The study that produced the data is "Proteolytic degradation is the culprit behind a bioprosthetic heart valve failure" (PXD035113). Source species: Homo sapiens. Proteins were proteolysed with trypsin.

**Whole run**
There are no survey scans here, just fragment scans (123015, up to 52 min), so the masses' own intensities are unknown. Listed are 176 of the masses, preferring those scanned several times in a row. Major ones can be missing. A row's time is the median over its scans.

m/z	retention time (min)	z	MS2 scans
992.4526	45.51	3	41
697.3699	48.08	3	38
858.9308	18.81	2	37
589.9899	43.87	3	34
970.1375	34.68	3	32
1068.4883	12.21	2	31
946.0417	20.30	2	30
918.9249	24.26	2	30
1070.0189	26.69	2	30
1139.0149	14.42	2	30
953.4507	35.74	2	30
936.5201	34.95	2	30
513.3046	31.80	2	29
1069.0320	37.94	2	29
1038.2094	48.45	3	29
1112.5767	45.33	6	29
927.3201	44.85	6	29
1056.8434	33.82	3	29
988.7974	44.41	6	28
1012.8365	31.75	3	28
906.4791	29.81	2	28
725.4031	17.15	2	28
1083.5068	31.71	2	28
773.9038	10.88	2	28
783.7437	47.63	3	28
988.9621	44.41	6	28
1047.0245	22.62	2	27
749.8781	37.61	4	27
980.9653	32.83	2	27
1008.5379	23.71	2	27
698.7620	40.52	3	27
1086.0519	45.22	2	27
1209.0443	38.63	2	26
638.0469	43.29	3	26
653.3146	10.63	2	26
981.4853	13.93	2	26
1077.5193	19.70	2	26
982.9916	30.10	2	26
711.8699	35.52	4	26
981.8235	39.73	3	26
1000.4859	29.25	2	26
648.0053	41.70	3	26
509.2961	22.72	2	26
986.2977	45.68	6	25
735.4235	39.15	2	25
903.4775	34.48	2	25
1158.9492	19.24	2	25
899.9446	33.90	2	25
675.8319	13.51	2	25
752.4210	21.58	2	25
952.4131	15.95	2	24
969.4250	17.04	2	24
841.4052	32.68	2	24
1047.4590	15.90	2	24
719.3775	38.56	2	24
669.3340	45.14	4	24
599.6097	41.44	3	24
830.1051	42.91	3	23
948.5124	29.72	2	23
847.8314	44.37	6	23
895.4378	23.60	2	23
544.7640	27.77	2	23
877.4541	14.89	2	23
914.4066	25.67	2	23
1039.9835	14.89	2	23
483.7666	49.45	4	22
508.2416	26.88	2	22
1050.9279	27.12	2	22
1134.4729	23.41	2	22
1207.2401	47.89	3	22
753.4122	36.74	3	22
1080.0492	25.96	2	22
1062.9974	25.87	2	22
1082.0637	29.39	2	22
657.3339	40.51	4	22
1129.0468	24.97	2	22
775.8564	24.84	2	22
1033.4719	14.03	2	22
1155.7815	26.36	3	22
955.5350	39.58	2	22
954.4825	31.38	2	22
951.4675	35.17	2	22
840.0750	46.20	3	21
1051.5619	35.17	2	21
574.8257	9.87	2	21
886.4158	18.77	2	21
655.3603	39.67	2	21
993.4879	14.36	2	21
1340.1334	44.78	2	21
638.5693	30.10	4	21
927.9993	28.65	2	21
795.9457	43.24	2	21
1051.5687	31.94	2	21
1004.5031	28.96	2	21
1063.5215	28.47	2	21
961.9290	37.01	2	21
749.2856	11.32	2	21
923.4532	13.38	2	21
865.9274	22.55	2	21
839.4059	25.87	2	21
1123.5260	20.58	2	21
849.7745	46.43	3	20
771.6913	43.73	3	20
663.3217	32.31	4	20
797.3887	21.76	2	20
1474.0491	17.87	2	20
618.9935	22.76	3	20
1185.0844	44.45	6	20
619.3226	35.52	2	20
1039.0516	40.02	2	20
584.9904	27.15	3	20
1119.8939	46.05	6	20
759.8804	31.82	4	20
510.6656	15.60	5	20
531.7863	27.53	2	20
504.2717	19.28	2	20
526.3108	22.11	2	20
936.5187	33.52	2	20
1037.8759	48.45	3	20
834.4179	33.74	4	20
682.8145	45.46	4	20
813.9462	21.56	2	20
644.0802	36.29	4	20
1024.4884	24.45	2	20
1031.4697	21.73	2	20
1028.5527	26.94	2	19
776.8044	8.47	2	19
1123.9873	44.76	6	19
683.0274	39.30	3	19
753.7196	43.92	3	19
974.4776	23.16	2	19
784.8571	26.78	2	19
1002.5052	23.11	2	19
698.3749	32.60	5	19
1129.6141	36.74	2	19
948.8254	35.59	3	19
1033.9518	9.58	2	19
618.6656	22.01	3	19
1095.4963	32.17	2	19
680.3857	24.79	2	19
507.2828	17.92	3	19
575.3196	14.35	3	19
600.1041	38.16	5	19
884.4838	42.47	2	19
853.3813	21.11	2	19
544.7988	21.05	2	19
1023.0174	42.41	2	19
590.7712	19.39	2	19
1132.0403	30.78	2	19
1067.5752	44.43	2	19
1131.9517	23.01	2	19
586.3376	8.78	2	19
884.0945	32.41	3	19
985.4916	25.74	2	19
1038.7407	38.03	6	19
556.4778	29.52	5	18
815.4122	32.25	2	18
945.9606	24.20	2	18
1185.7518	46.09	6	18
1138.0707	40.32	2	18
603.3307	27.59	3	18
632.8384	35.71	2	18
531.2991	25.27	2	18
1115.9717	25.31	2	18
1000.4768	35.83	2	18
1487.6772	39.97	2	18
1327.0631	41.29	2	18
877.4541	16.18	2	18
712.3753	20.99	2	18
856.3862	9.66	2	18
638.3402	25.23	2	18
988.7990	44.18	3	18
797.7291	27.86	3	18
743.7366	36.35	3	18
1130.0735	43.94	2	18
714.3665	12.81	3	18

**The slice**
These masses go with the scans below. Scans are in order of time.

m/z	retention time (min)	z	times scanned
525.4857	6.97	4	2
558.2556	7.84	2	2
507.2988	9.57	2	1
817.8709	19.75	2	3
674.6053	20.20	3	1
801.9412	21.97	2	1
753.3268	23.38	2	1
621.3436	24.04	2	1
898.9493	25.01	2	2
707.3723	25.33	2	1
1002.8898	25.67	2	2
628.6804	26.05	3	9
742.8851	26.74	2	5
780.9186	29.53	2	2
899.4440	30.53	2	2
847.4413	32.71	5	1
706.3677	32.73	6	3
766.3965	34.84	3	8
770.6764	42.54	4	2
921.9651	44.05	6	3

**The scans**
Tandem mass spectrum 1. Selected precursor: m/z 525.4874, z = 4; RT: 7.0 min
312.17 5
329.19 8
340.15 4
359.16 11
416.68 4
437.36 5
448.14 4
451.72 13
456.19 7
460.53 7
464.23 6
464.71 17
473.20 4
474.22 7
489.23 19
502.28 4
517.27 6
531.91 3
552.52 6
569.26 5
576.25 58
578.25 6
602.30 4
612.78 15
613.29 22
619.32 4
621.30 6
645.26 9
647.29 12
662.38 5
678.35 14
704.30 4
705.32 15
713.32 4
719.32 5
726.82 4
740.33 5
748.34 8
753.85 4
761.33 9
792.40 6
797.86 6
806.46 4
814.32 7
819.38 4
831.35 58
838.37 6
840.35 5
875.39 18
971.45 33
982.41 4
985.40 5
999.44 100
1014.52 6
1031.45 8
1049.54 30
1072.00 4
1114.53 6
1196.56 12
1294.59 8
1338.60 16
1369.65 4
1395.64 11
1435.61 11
Fragment matches:
m/z 329.19: y3
m/z 489.23: y4
m/z 576.25: y5
m/z 647.29: y6
m/z 761.33: y8
m/z 875.39: y9
m/z 359.16: b5(2+)
m/z 831.35: b6
m/z 464.71: b7(2+)
m/z 999.44: b8
m/z 612.78: b10(2+)
m/z 1338.60: b11
m/z 726.82: b13(2+)
m/z 312.17: y3-NH3
m/z 740.33: y15-H2O(2+)
m/z 814.32: b6-NH3
m/z 982.41: b8-NH3
m/z 1435.61: b13-NH3
m/z 971.45: a8
m/z 613.29: b10(2+)+i
Hits:
1) RREC(+57.02)DNPAPQNGGASC(+57.02)PGR	99%

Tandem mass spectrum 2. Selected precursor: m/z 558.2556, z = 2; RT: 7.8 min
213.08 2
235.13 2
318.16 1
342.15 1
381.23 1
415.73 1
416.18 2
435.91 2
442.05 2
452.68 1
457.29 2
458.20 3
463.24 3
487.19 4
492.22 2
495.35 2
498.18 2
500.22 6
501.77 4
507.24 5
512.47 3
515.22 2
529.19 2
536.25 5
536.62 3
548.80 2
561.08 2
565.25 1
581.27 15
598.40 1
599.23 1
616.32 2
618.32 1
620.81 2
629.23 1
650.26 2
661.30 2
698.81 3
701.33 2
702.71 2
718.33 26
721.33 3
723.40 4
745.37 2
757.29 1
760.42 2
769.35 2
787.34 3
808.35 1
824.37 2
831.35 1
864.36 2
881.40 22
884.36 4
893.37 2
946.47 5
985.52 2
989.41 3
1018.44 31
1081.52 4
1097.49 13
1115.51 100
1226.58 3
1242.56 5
Fragment matches:
m/z 581.27: y5
m/z 718.33: y6
m/z 881.40: y7
m/z 1018.44: y8
m/z 769.35: b6
m/z 884.36: b7
m/z 864.36: y7-NH3
m/z 1115.51: parent
m/z 487.19: internal-HSFD
Hits:
1) PHYHSFDGR	98%

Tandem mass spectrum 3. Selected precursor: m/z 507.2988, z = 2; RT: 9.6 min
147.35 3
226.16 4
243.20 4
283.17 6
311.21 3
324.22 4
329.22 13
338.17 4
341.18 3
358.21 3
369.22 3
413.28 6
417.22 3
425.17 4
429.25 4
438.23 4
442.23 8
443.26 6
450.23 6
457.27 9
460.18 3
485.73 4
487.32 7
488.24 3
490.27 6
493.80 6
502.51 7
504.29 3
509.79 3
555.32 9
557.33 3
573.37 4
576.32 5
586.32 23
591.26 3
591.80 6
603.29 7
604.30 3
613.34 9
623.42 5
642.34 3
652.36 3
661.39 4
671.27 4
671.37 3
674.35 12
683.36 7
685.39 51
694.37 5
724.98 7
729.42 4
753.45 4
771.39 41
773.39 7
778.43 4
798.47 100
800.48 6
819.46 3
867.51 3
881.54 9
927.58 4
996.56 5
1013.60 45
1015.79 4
Fragment matches:
m/z 358.21: y3
m/z 457.27: y4
m/z 586.32: y5
m/z 685.39: y6
m/z 798.47: y7
m/z 329.22: b3
m/z 557.33: b5
m/z 341.18: y3-NH3
m/z 311.21: b3-H2O
m/z 1013.60: parent
m/z 442.23: internal-VEVN
Hits:
1) SKLVEVNPK	90%

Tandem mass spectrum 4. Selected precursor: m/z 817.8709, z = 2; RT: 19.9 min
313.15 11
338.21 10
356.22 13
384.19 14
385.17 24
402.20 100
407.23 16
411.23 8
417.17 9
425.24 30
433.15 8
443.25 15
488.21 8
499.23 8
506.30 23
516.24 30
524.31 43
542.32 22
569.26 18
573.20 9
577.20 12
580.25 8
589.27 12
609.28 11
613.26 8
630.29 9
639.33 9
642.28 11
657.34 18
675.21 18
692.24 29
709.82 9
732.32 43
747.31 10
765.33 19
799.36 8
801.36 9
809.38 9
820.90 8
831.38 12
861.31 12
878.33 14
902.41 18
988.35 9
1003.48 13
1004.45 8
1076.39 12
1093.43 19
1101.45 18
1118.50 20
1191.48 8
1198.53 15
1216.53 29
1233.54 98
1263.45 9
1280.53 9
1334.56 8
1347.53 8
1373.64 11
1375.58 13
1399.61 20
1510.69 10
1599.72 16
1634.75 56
Fragment matches:
m/z 402.20: y4
m/z 516.24: y5
m/z 630.29: y6
m/z 1093.43: y10
m/z 356.22: b3
m/z 443.25: b4
m/z 542.32: b5
m/z 657.34: b6
m/z 1233.54: b11
m/z 384.19: y4-H2O
m/z 385.17: y4-NH3
m/z 613.26: y6-NH3
m/z 1076.39: y10-NH3
m/z 1375.58: y13-NH3
m/z 338.21: b3-H2O
m/z 425.24: b4-H2O
m/z 524.31: b5-H2O
m/z 639.33: b6-H2O
m/z 799.36: b7-H2O
m/z 1216.53: b11-NH3
m/z 1399.61: b13-H2O
m/z 313.15: internal-PSQ
m/z 417.17: internal-STNN
Hits:
1) EILSVDC(+57.02)STNNPSQA	99%

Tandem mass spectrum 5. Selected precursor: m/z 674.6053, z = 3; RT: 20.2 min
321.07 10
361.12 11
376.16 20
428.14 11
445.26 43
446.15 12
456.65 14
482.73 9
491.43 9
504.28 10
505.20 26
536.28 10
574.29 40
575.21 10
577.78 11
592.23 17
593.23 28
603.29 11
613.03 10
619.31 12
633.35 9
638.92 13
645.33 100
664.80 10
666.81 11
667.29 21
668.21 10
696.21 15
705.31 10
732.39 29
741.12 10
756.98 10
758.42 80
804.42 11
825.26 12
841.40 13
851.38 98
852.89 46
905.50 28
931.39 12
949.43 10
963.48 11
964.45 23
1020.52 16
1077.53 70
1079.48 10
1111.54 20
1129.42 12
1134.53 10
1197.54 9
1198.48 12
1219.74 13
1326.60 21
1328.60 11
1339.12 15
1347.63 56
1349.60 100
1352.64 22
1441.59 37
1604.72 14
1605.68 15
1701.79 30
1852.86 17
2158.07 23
Fragment matches:
m/z 504.28: y4
m/z 732.39: y6
m/z 1197.54: y10
m/z 1326.60: y11
m/z 851.38: y14(2+)
m/z 931.39: y15(2+)
m/z 321.07: b2
m/z 696.21: b5
m/z 825.26: b6
Hits:
1) C(+57.02)C(+57.02)PDYESFC(+57.02)AEVKDNK	90%

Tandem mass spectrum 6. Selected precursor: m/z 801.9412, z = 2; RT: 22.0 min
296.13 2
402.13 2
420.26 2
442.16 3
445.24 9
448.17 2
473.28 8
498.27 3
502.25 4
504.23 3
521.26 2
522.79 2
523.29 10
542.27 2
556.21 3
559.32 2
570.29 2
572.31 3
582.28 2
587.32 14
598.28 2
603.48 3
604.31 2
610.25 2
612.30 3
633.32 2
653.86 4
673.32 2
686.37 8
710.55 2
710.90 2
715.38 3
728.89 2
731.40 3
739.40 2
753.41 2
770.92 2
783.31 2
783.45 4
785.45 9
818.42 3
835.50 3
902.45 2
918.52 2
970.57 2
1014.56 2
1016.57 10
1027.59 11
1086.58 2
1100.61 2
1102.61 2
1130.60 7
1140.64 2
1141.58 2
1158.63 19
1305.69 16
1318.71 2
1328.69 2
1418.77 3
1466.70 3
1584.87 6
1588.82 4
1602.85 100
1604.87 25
Fragment matches:
m/z 473.28: y4
m/z 587.32: y5
m/z 686.37: y6
m/z 785.45: y7
m/z 970.57: y8
m/z 1027.59: y9
m/z 1158.63: y10
m/z 1305.69: y11
m/z 1418.77: y12
m/z 445.24: b4
m/z 818.42: b7
m/z 1016.57: b9
m/z 1130.60: b10
m/z 1328.69: b12
m/z 728.89: b13(2+)
m/z 570.29: y5-NH3
m/z 1140.64: y10-H2O
m/z 1141.58: y10-NH3
m/z 1102.61: a10
m/z 1602.85: parent
m/z 521.26: internal-FMGK(+57.02)
Hits:
1) SPLFMGK(+57.02)VVNPTQK	90%

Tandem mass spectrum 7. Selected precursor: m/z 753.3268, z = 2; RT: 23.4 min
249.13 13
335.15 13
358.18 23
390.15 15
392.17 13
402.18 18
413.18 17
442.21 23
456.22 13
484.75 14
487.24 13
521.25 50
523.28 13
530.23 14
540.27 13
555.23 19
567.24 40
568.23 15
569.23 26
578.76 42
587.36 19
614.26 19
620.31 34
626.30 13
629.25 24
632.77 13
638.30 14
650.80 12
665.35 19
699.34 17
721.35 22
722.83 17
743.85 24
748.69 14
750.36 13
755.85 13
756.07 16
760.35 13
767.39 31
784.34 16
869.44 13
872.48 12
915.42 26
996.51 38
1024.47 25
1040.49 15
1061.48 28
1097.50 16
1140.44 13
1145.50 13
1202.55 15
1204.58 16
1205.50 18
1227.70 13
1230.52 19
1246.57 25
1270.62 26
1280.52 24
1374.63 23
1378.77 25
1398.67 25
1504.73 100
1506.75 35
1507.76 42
Fragment matches: no assignments
Hits: not identified

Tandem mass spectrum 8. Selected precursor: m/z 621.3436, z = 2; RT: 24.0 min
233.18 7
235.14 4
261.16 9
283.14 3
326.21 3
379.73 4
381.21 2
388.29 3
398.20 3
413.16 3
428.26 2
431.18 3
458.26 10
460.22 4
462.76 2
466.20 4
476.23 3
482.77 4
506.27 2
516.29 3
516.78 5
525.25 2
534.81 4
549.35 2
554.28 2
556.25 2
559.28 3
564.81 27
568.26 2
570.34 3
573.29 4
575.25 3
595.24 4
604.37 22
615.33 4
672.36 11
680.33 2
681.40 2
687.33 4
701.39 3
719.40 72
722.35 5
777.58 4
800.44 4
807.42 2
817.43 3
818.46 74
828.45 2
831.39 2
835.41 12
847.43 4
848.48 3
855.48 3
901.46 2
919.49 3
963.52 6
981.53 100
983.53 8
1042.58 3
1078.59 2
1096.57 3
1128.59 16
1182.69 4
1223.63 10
Fragment matches:
m/z 388.29: y3
m/z 604.37: y5
m/z 719.40: y6
m/z 818.46: y7
m/z 981.53: y8
m/z 1128.59: y9
m/z 564.81: y9(2+)
m/z 261.16: b2
m/z 701.39: y6-H2O
m/z 800.44: y7-H2O
m/z 963.52: y8-H2O
m/z 431.18: internal-VDSE
m/z 458.26: internal-SEKL
Hits:
1) LFYVDSEKLK	99%

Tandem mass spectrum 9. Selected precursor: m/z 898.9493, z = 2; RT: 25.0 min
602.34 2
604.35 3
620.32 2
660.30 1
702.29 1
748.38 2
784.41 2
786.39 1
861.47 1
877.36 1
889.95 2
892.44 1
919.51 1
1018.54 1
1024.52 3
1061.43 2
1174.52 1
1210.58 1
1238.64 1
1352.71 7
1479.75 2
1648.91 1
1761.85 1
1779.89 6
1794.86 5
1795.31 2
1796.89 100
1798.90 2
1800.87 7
Fragment matches:
m/z 620.32: y5
m/z 748.38: y6
m/z 861.47: y7
m/z 1024.52: y8
m/z 1238.64: y10
m/z 1352.71: y11
m/z 784.41: y13(2+)
m/z 660.30: b6
m/z 889.95: parent-H2O(2+)
m/z 1796.89: parent
Hits:
1) DNSKNTLYLQMNSLR	90%

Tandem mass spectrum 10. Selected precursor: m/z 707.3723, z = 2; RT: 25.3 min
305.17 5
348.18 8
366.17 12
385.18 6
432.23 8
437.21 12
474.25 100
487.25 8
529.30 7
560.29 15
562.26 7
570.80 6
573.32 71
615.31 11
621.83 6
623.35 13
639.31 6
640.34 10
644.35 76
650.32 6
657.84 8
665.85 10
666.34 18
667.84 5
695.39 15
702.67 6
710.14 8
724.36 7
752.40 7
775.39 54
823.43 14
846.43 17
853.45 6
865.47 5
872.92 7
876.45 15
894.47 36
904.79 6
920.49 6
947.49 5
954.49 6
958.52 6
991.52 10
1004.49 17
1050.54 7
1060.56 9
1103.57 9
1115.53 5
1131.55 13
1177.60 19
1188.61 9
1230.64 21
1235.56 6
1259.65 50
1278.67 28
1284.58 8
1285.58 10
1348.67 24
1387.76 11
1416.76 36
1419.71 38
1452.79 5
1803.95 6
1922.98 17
Fragment matches:
m/z 1177.60: y10
m/z 657.84: y11(2+)
m/z 366.17: b3
m/z 894.47: b8
m/z 876.45: b8-H2O
Hits:
1) VHELQSLSEMLK	35%
2) something else	65%

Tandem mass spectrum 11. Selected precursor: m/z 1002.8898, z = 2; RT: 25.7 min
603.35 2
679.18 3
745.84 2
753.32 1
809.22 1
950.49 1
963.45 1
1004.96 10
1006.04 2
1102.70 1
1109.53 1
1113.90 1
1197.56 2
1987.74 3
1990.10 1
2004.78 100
Fragment matches:
m/z 603.35: y5
m/z 963.45: y8
m/z 1197.56: y10
m/z 679.18: b5
m/z 2004.78: parent
Hits:
1) C(+39.99)C(+57.02)PDYESFC(+57.02)AEVKDNK	35%
2) something else	65%

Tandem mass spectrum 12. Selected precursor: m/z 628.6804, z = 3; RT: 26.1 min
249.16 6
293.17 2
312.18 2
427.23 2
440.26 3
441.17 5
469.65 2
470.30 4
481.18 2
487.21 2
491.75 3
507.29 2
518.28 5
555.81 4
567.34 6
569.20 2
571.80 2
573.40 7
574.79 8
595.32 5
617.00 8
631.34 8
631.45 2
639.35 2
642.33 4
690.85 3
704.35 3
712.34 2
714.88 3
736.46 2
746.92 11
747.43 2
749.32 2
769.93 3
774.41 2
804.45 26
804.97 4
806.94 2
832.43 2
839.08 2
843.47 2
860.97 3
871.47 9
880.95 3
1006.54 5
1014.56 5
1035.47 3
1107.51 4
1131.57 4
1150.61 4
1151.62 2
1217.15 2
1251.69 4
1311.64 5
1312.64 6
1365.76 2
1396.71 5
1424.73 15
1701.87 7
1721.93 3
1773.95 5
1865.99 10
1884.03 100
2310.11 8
Fragment matches:
m/z 573.40: y5
m/z 736.46: y6
m/z 507.29: y8(2+)
m/z 1150.61: y9
m/z 1251.69: y10
m/z 746.92: y12(2+)
m/z 804.45: y13(2+)
m/z 860.97: y14(2+)
m/z 871.47: b7
m/z 574.79: b9(2+)
m/z 1311.64: b10
m/z 1424.73: b11
m/z 427.23: b7-H2O(2+)
m/z 704.35: b11-NH3(2+)
m/z 249.16: a2
m/z 843.47: a7
m/z 1884.03: parent
m/z 470.30: internal-IDKI
m/z 1312.64: b10+i
Hits:
1) YIDKITHYNYLILSK	99%

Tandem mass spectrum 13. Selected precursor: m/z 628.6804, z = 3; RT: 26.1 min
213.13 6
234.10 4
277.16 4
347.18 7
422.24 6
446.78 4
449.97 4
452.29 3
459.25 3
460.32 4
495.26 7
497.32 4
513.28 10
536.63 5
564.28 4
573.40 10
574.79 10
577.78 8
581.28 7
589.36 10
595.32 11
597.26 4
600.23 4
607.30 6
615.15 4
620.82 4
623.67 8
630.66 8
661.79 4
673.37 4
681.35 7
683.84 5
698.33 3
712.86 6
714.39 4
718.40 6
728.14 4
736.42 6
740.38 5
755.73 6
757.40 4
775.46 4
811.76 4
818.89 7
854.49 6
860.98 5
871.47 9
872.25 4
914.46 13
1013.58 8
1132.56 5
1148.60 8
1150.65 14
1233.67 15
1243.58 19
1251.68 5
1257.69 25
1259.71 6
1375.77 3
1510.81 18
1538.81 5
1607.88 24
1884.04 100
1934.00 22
Same precursor as scan 12 and at about the same time. Shared peaks include scan 12's b7, b9(2+), y5, y10 and y14(2+).
Fragment matches:
m/z 460.32: y4
m/z 573.40: y5
m/z 1013.58: y8
m/z 1150.65: y9
m/z 1251.68: y10
m/z 1607.88: y13
m/z 536.63: y13(3+)
m/z 860.98: y14(2+)
m/z 277.16: b2
m/z 871.47: b7
m/z 574.79: b9(2+)
m/z 712.86: b11(2+)
m/z 1233.67: y10-H2O
m/z 1884.04: parent
Hits:
1) YIDKITHYNYLILSK	99%

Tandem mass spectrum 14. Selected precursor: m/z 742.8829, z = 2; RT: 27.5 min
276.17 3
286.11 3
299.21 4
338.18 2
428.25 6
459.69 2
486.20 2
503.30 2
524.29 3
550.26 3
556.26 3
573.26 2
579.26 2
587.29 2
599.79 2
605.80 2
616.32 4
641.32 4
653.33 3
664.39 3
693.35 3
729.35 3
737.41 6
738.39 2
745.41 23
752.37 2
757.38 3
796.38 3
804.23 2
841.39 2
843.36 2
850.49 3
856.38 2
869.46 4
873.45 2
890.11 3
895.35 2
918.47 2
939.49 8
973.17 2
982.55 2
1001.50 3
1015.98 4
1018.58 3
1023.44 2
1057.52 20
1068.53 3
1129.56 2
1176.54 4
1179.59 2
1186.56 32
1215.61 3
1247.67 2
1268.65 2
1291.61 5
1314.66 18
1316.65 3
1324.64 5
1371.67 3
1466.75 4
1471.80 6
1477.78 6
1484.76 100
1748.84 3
Fragment matches:
m/z 338.18: y2
m/z 556.26: y4
m/z 869.46: y7
m/z 1057.52: y9
m/z 1186.56: y10
m/z 1314.66: y11
m/z 299.21: b2
m/z 428.25: b3
m/z 1484.76: parent
Hits:
1) (+57.02)-LKEGMLSIMSYR	70%
2) LK(+57.02)EGMLSIMSYR	5%
3) something else	25%
Same sequence; the site is what is uncertain.

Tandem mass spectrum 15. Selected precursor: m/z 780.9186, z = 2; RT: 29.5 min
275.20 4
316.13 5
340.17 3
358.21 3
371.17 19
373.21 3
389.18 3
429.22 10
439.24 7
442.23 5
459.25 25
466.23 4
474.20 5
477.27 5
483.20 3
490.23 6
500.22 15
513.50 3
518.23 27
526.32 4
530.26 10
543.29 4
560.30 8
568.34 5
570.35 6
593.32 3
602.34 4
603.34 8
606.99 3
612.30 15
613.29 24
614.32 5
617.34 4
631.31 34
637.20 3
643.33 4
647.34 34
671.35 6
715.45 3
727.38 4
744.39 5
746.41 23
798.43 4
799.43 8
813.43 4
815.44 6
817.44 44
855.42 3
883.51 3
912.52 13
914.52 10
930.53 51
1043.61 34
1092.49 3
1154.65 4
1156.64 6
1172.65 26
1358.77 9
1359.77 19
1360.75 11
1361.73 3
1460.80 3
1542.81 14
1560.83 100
Fragment matches:
m/z 746.41: y8
m/z 817.44: y9
m/z 930.53: y10
m/z 1043.61: y11
m/z 518.23: b5
m/z 744.39: b7
m/z 815.44: b8
m/z 799.43: y9-H2O
m/z 912.52: y10-H2O
m/z 500.22: b5-H2O
m/z 490.23: a5
m/z 1560.83: parent
m/z 358.21: internal-AKAS
Hits:
1) LDAMSLLAAKASGELA	90%

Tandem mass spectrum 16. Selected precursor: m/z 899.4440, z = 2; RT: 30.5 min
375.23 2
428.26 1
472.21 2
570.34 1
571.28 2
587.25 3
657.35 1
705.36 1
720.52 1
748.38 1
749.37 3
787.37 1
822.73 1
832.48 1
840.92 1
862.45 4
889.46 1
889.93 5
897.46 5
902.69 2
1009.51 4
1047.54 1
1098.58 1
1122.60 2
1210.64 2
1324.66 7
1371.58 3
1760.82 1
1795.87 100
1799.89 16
Fragment matches:
m/z 375.23: y3
m/z 749.37: y6
m/z 862.45: y7
Hits:
1) DNSKNTLYLQMN(+0.98)SLR	35%
2) DNSKNTLYLQ(+0.98)MNSLR	15%
3) something else	50%
Same sequence; the site is what is uncertain.

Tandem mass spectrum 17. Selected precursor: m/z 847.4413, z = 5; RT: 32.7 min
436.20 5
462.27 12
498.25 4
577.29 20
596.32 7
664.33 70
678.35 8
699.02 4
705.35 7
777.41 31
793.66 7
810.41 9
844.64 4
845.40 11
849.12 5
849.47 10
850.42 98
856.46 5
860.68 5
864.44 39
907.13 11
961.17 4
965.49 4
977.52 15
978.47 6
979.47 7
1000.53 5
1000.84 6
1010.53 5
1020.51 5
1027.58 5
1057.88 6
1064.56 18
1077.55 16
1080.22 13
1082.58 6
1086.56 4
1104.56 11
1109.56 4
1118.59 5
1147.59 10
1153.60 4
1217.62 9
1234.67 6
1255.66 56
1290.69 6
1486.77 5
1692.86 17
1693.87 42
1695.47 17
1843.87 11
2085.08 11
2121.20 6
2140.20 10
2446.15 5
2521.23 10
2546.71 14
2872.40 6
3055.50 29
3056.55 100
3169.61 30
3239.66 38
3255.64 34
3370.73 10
Fragment matches:
m/z 462.27: y4
m/z 577.29: y5
m/z 664.33: y6
m/z 777.41: y7
m/z 864.44: y8
m/z 977.52: y9
m/z 1064.56: y10
m/z 1234.67: y12
m/z 2140.20: y21
m/z 1217.62: b10
m/z 1843.87: b15
m/z 2521.23: b21
m/z 1000.53: b26(3+)
m/z 3056.55: b27
m/z 3169.61: b28
m/z 3239.66: b29-NH3
Hits:
1) GRYEFHSLNIHSC(+57.02)ELLHSALRPVPGQGLSLSISDSSIR	90%

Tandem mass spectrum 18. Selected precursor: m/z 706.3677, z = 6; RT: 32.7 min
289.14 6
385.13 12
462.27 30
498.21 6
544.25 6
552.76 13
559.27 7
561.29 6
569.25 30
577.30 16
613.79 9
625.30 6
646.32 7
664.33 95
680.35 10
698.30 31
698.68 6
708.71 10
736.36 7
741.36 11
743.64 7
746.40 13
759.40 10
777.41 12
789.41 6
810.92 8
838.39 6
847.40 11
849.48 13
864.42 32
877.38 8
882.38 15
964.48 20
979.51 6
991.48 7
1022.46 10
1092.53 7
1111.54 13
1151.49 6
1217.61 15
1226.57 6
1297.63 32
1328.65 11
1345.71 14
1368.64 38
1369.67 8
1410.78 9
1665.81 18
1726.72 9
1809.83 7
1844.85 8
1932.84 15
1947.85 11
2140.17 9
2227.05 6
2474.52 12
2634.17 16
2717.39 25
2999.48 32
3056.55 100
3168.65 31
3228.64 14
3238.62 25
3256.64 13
Same neutral mass as scan 17, in a different charge state and at about the same time. The peaks in common include that scan's b10, b27, y4, y5, y6, y7 and y21.
Fragment matches:
m/z 462.27: y4
m/z 577.30: y5
m/z 664.33: y6
m/z 777.41: y7
m/z 2140.17: y21
m/z 877.38: b7
m/z 552.76: b9(2+)
m/z 1217.61: b10
m/z 698.68: b17(3+)
m/z 2717.39: b23
m/z 2999.48: b26
m/z 3056.55: b27
m/z 3256.64: b29
m/z 646.32: y6-H2O
m/z 759.40: y7-H2O
m/z 847.40: y8-NH3
m/z 1345.71: y13-NH3
m/z 544.25: b9-NH3(2+)
m/z 3238.62: b29-H2O
m/z 3228.64: a29
m/z 385.13: internal-HSC(+57.02)
m/z 498.21: internal-IHSC(+57.02)
Hits:
1) GRYEFHSLNIHSC(+57.02)ELLHSALRPVPGQGLSLSISDSSIR	90%

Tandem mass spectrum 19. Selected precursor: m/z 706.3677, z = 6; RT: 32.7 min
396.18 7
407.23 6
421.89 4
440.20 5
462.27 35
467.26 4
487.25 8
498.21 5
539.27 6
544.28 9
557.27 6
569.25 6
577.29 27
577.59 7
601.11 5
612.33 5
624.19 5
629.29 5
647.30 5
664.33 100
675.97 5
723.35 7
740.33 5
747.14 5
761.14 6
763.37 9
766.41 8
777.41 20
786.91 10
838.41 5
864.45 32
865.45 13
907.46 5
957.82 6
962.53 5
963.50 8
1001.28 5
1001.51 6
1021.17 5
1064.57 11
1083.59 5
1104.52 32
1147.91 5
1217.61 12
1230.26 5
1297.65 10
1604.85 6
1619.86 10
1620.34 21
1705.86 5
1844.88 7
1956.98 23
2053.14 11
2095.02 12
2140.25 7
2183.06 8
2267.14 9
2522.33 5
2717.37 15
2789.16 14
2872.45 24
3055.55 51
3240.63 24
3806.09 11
Same precursor as scan 18 and at about the same time. Shared peaks include scan 18's b10, b23, y4, y5, y6 and y7.
Fragment matches:
m/z 462.27: y4
m/z 577.29: y5
m/z 664.33: y6
m/z 777.41: y7
m/z 2053.14: y20
m/z 1104.52: b9
m/z 1217.61: b10
m/z 577.59: b14(3+)
m/z 2717.37: b23
m/z 957.82: b25(3+)
m/z 647.30: y6-NH3
m/z 498.21: internal-IHSC(+57.02)
Hits:
1) GRYEFHSLNIHSC(+57.02)ELLHSALRPVPGQGLSLSISDSSIR	90%

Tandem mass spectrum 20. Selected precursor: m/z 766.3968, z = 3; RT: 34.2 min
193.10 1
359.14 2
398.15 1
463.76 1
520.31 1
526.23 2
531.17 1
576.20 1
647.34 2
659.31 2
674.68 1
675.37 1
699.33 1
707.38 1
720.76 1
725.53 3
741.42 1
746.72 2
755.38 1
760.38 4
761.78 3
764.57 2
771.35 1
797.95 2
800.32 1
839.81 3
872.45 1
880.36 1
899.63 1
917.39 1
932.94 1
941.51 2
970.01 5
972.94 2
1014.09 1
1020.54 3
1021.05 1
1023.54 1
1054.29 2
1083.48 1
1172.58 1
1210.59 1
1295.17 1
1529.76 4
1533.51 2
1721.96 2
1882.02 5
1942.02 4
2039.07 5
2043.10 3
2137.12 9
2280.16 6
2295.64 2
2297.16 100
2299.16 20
Fragment matches:
m/z 463.76: y7(2+)
m/z 520.31: y8(2+)
m/z 1721.96: y14
m/z 1882.02: y15
m/z 941.51: y15(2+)
m/z 970.01: y16(2+)
m/z 1020.54: y17(2+)
m/z 2137.12: y18
m/z 359.14: b3
m/z 398.15: b4-H2O
m/z 760.38: parent-H2O(3+)
m/z 2297.16: parent
Hits:
1) C(+57.02)PTGC(+57.02)QLQEALLQQERPIR	90%

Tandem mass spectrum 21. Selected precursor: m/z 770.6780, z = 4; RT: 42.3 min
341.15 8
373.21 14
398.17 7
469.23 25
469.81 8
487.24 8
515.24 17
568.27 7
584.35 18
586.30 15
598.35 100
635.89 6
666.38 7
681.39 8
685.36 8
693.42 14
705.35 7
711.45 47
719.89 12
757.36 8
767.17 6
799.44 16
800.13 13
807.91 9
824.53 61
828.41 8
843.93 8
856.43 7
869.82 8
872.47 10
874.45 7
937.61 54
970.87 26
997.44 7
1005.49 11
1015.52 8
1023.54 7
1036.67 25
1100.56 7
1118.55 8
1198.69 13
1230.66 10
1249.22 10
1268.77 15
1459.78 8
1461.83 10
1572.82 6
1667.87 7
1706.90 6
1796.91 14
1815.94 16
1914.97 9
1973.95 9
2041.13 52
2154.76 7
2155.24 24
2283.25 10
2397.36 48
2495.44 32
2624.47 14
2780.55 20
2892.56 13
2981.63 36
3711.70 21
Fragment matches: no assignments
Hits: unassigned

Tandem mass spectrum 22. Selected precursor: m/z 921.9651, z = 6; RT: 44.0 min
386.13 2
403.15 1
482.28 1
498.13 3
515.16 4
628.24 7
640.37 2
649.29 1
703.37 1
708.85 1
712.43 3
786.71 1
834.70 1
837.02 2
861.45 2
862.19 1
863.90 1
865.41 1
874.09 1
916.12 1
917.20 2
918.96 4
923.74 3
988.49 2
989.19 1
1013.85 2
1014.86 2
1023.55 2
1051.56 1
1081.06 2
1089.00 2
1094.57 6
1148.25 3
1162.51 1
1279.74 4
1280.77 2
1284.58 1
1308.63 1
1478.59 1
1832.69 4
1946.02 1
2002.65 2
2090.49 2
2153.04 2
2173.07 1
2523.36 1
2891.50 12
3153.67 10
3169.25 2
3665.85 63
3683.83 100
Fragment matches: no assignments
Hits: unknown

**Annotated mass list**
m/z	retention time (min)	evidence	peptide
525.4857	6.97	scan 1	RREC(+57.02)DNPAPQNGGASC(+57.02)PGR
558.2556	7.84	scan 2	PHYHSFDGR
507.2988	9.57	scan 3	SKLVEVNPK
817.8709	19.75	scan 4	EILSVDC(+57.02)STNNPSQA
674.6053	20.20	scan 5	C(+57.02)C(+57.02)PDYESFC(+57.02)AEVKDNK
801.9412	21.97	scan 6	SPLFMGK(+57.02)VVNPTQK
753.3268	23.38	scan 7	unknown
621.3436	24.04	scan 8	LFYVDSEKLK
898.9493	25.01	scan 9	DNSKNTLYLQMNSLR
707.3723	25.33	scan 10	VHELQSLSEMLK (only a guess)
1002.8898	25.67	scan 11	C(+39.99)C(+57.02)PDYESFC(+57.02)AEVKDNK (only a guess)
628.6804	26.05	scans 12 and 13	YIDKITHYNYLILSK
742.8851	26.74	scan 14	(+57.02)-LKEGMLSIMSYR (uncertain)
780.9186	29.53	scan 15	LDAMSLLAAKASGELA
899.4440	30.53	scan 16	DNSKNTLYLQMN(+0.98)SLR (only a guess)
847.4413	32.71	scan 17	GRYEFHSLNIHSC(+57.02)ELLHSALRPVPGQGLSLSISDSSIR
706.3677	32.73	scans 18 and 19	GRYEFHSLNIHSC(+57.02)ELLHSALRPVPGQGLSLSISDSSIR
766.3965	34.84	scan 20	C(+57.02)PTGC(+57.02)QLQEALLQQERPIR
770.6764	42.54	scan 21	unknown
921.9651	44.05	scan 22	unknown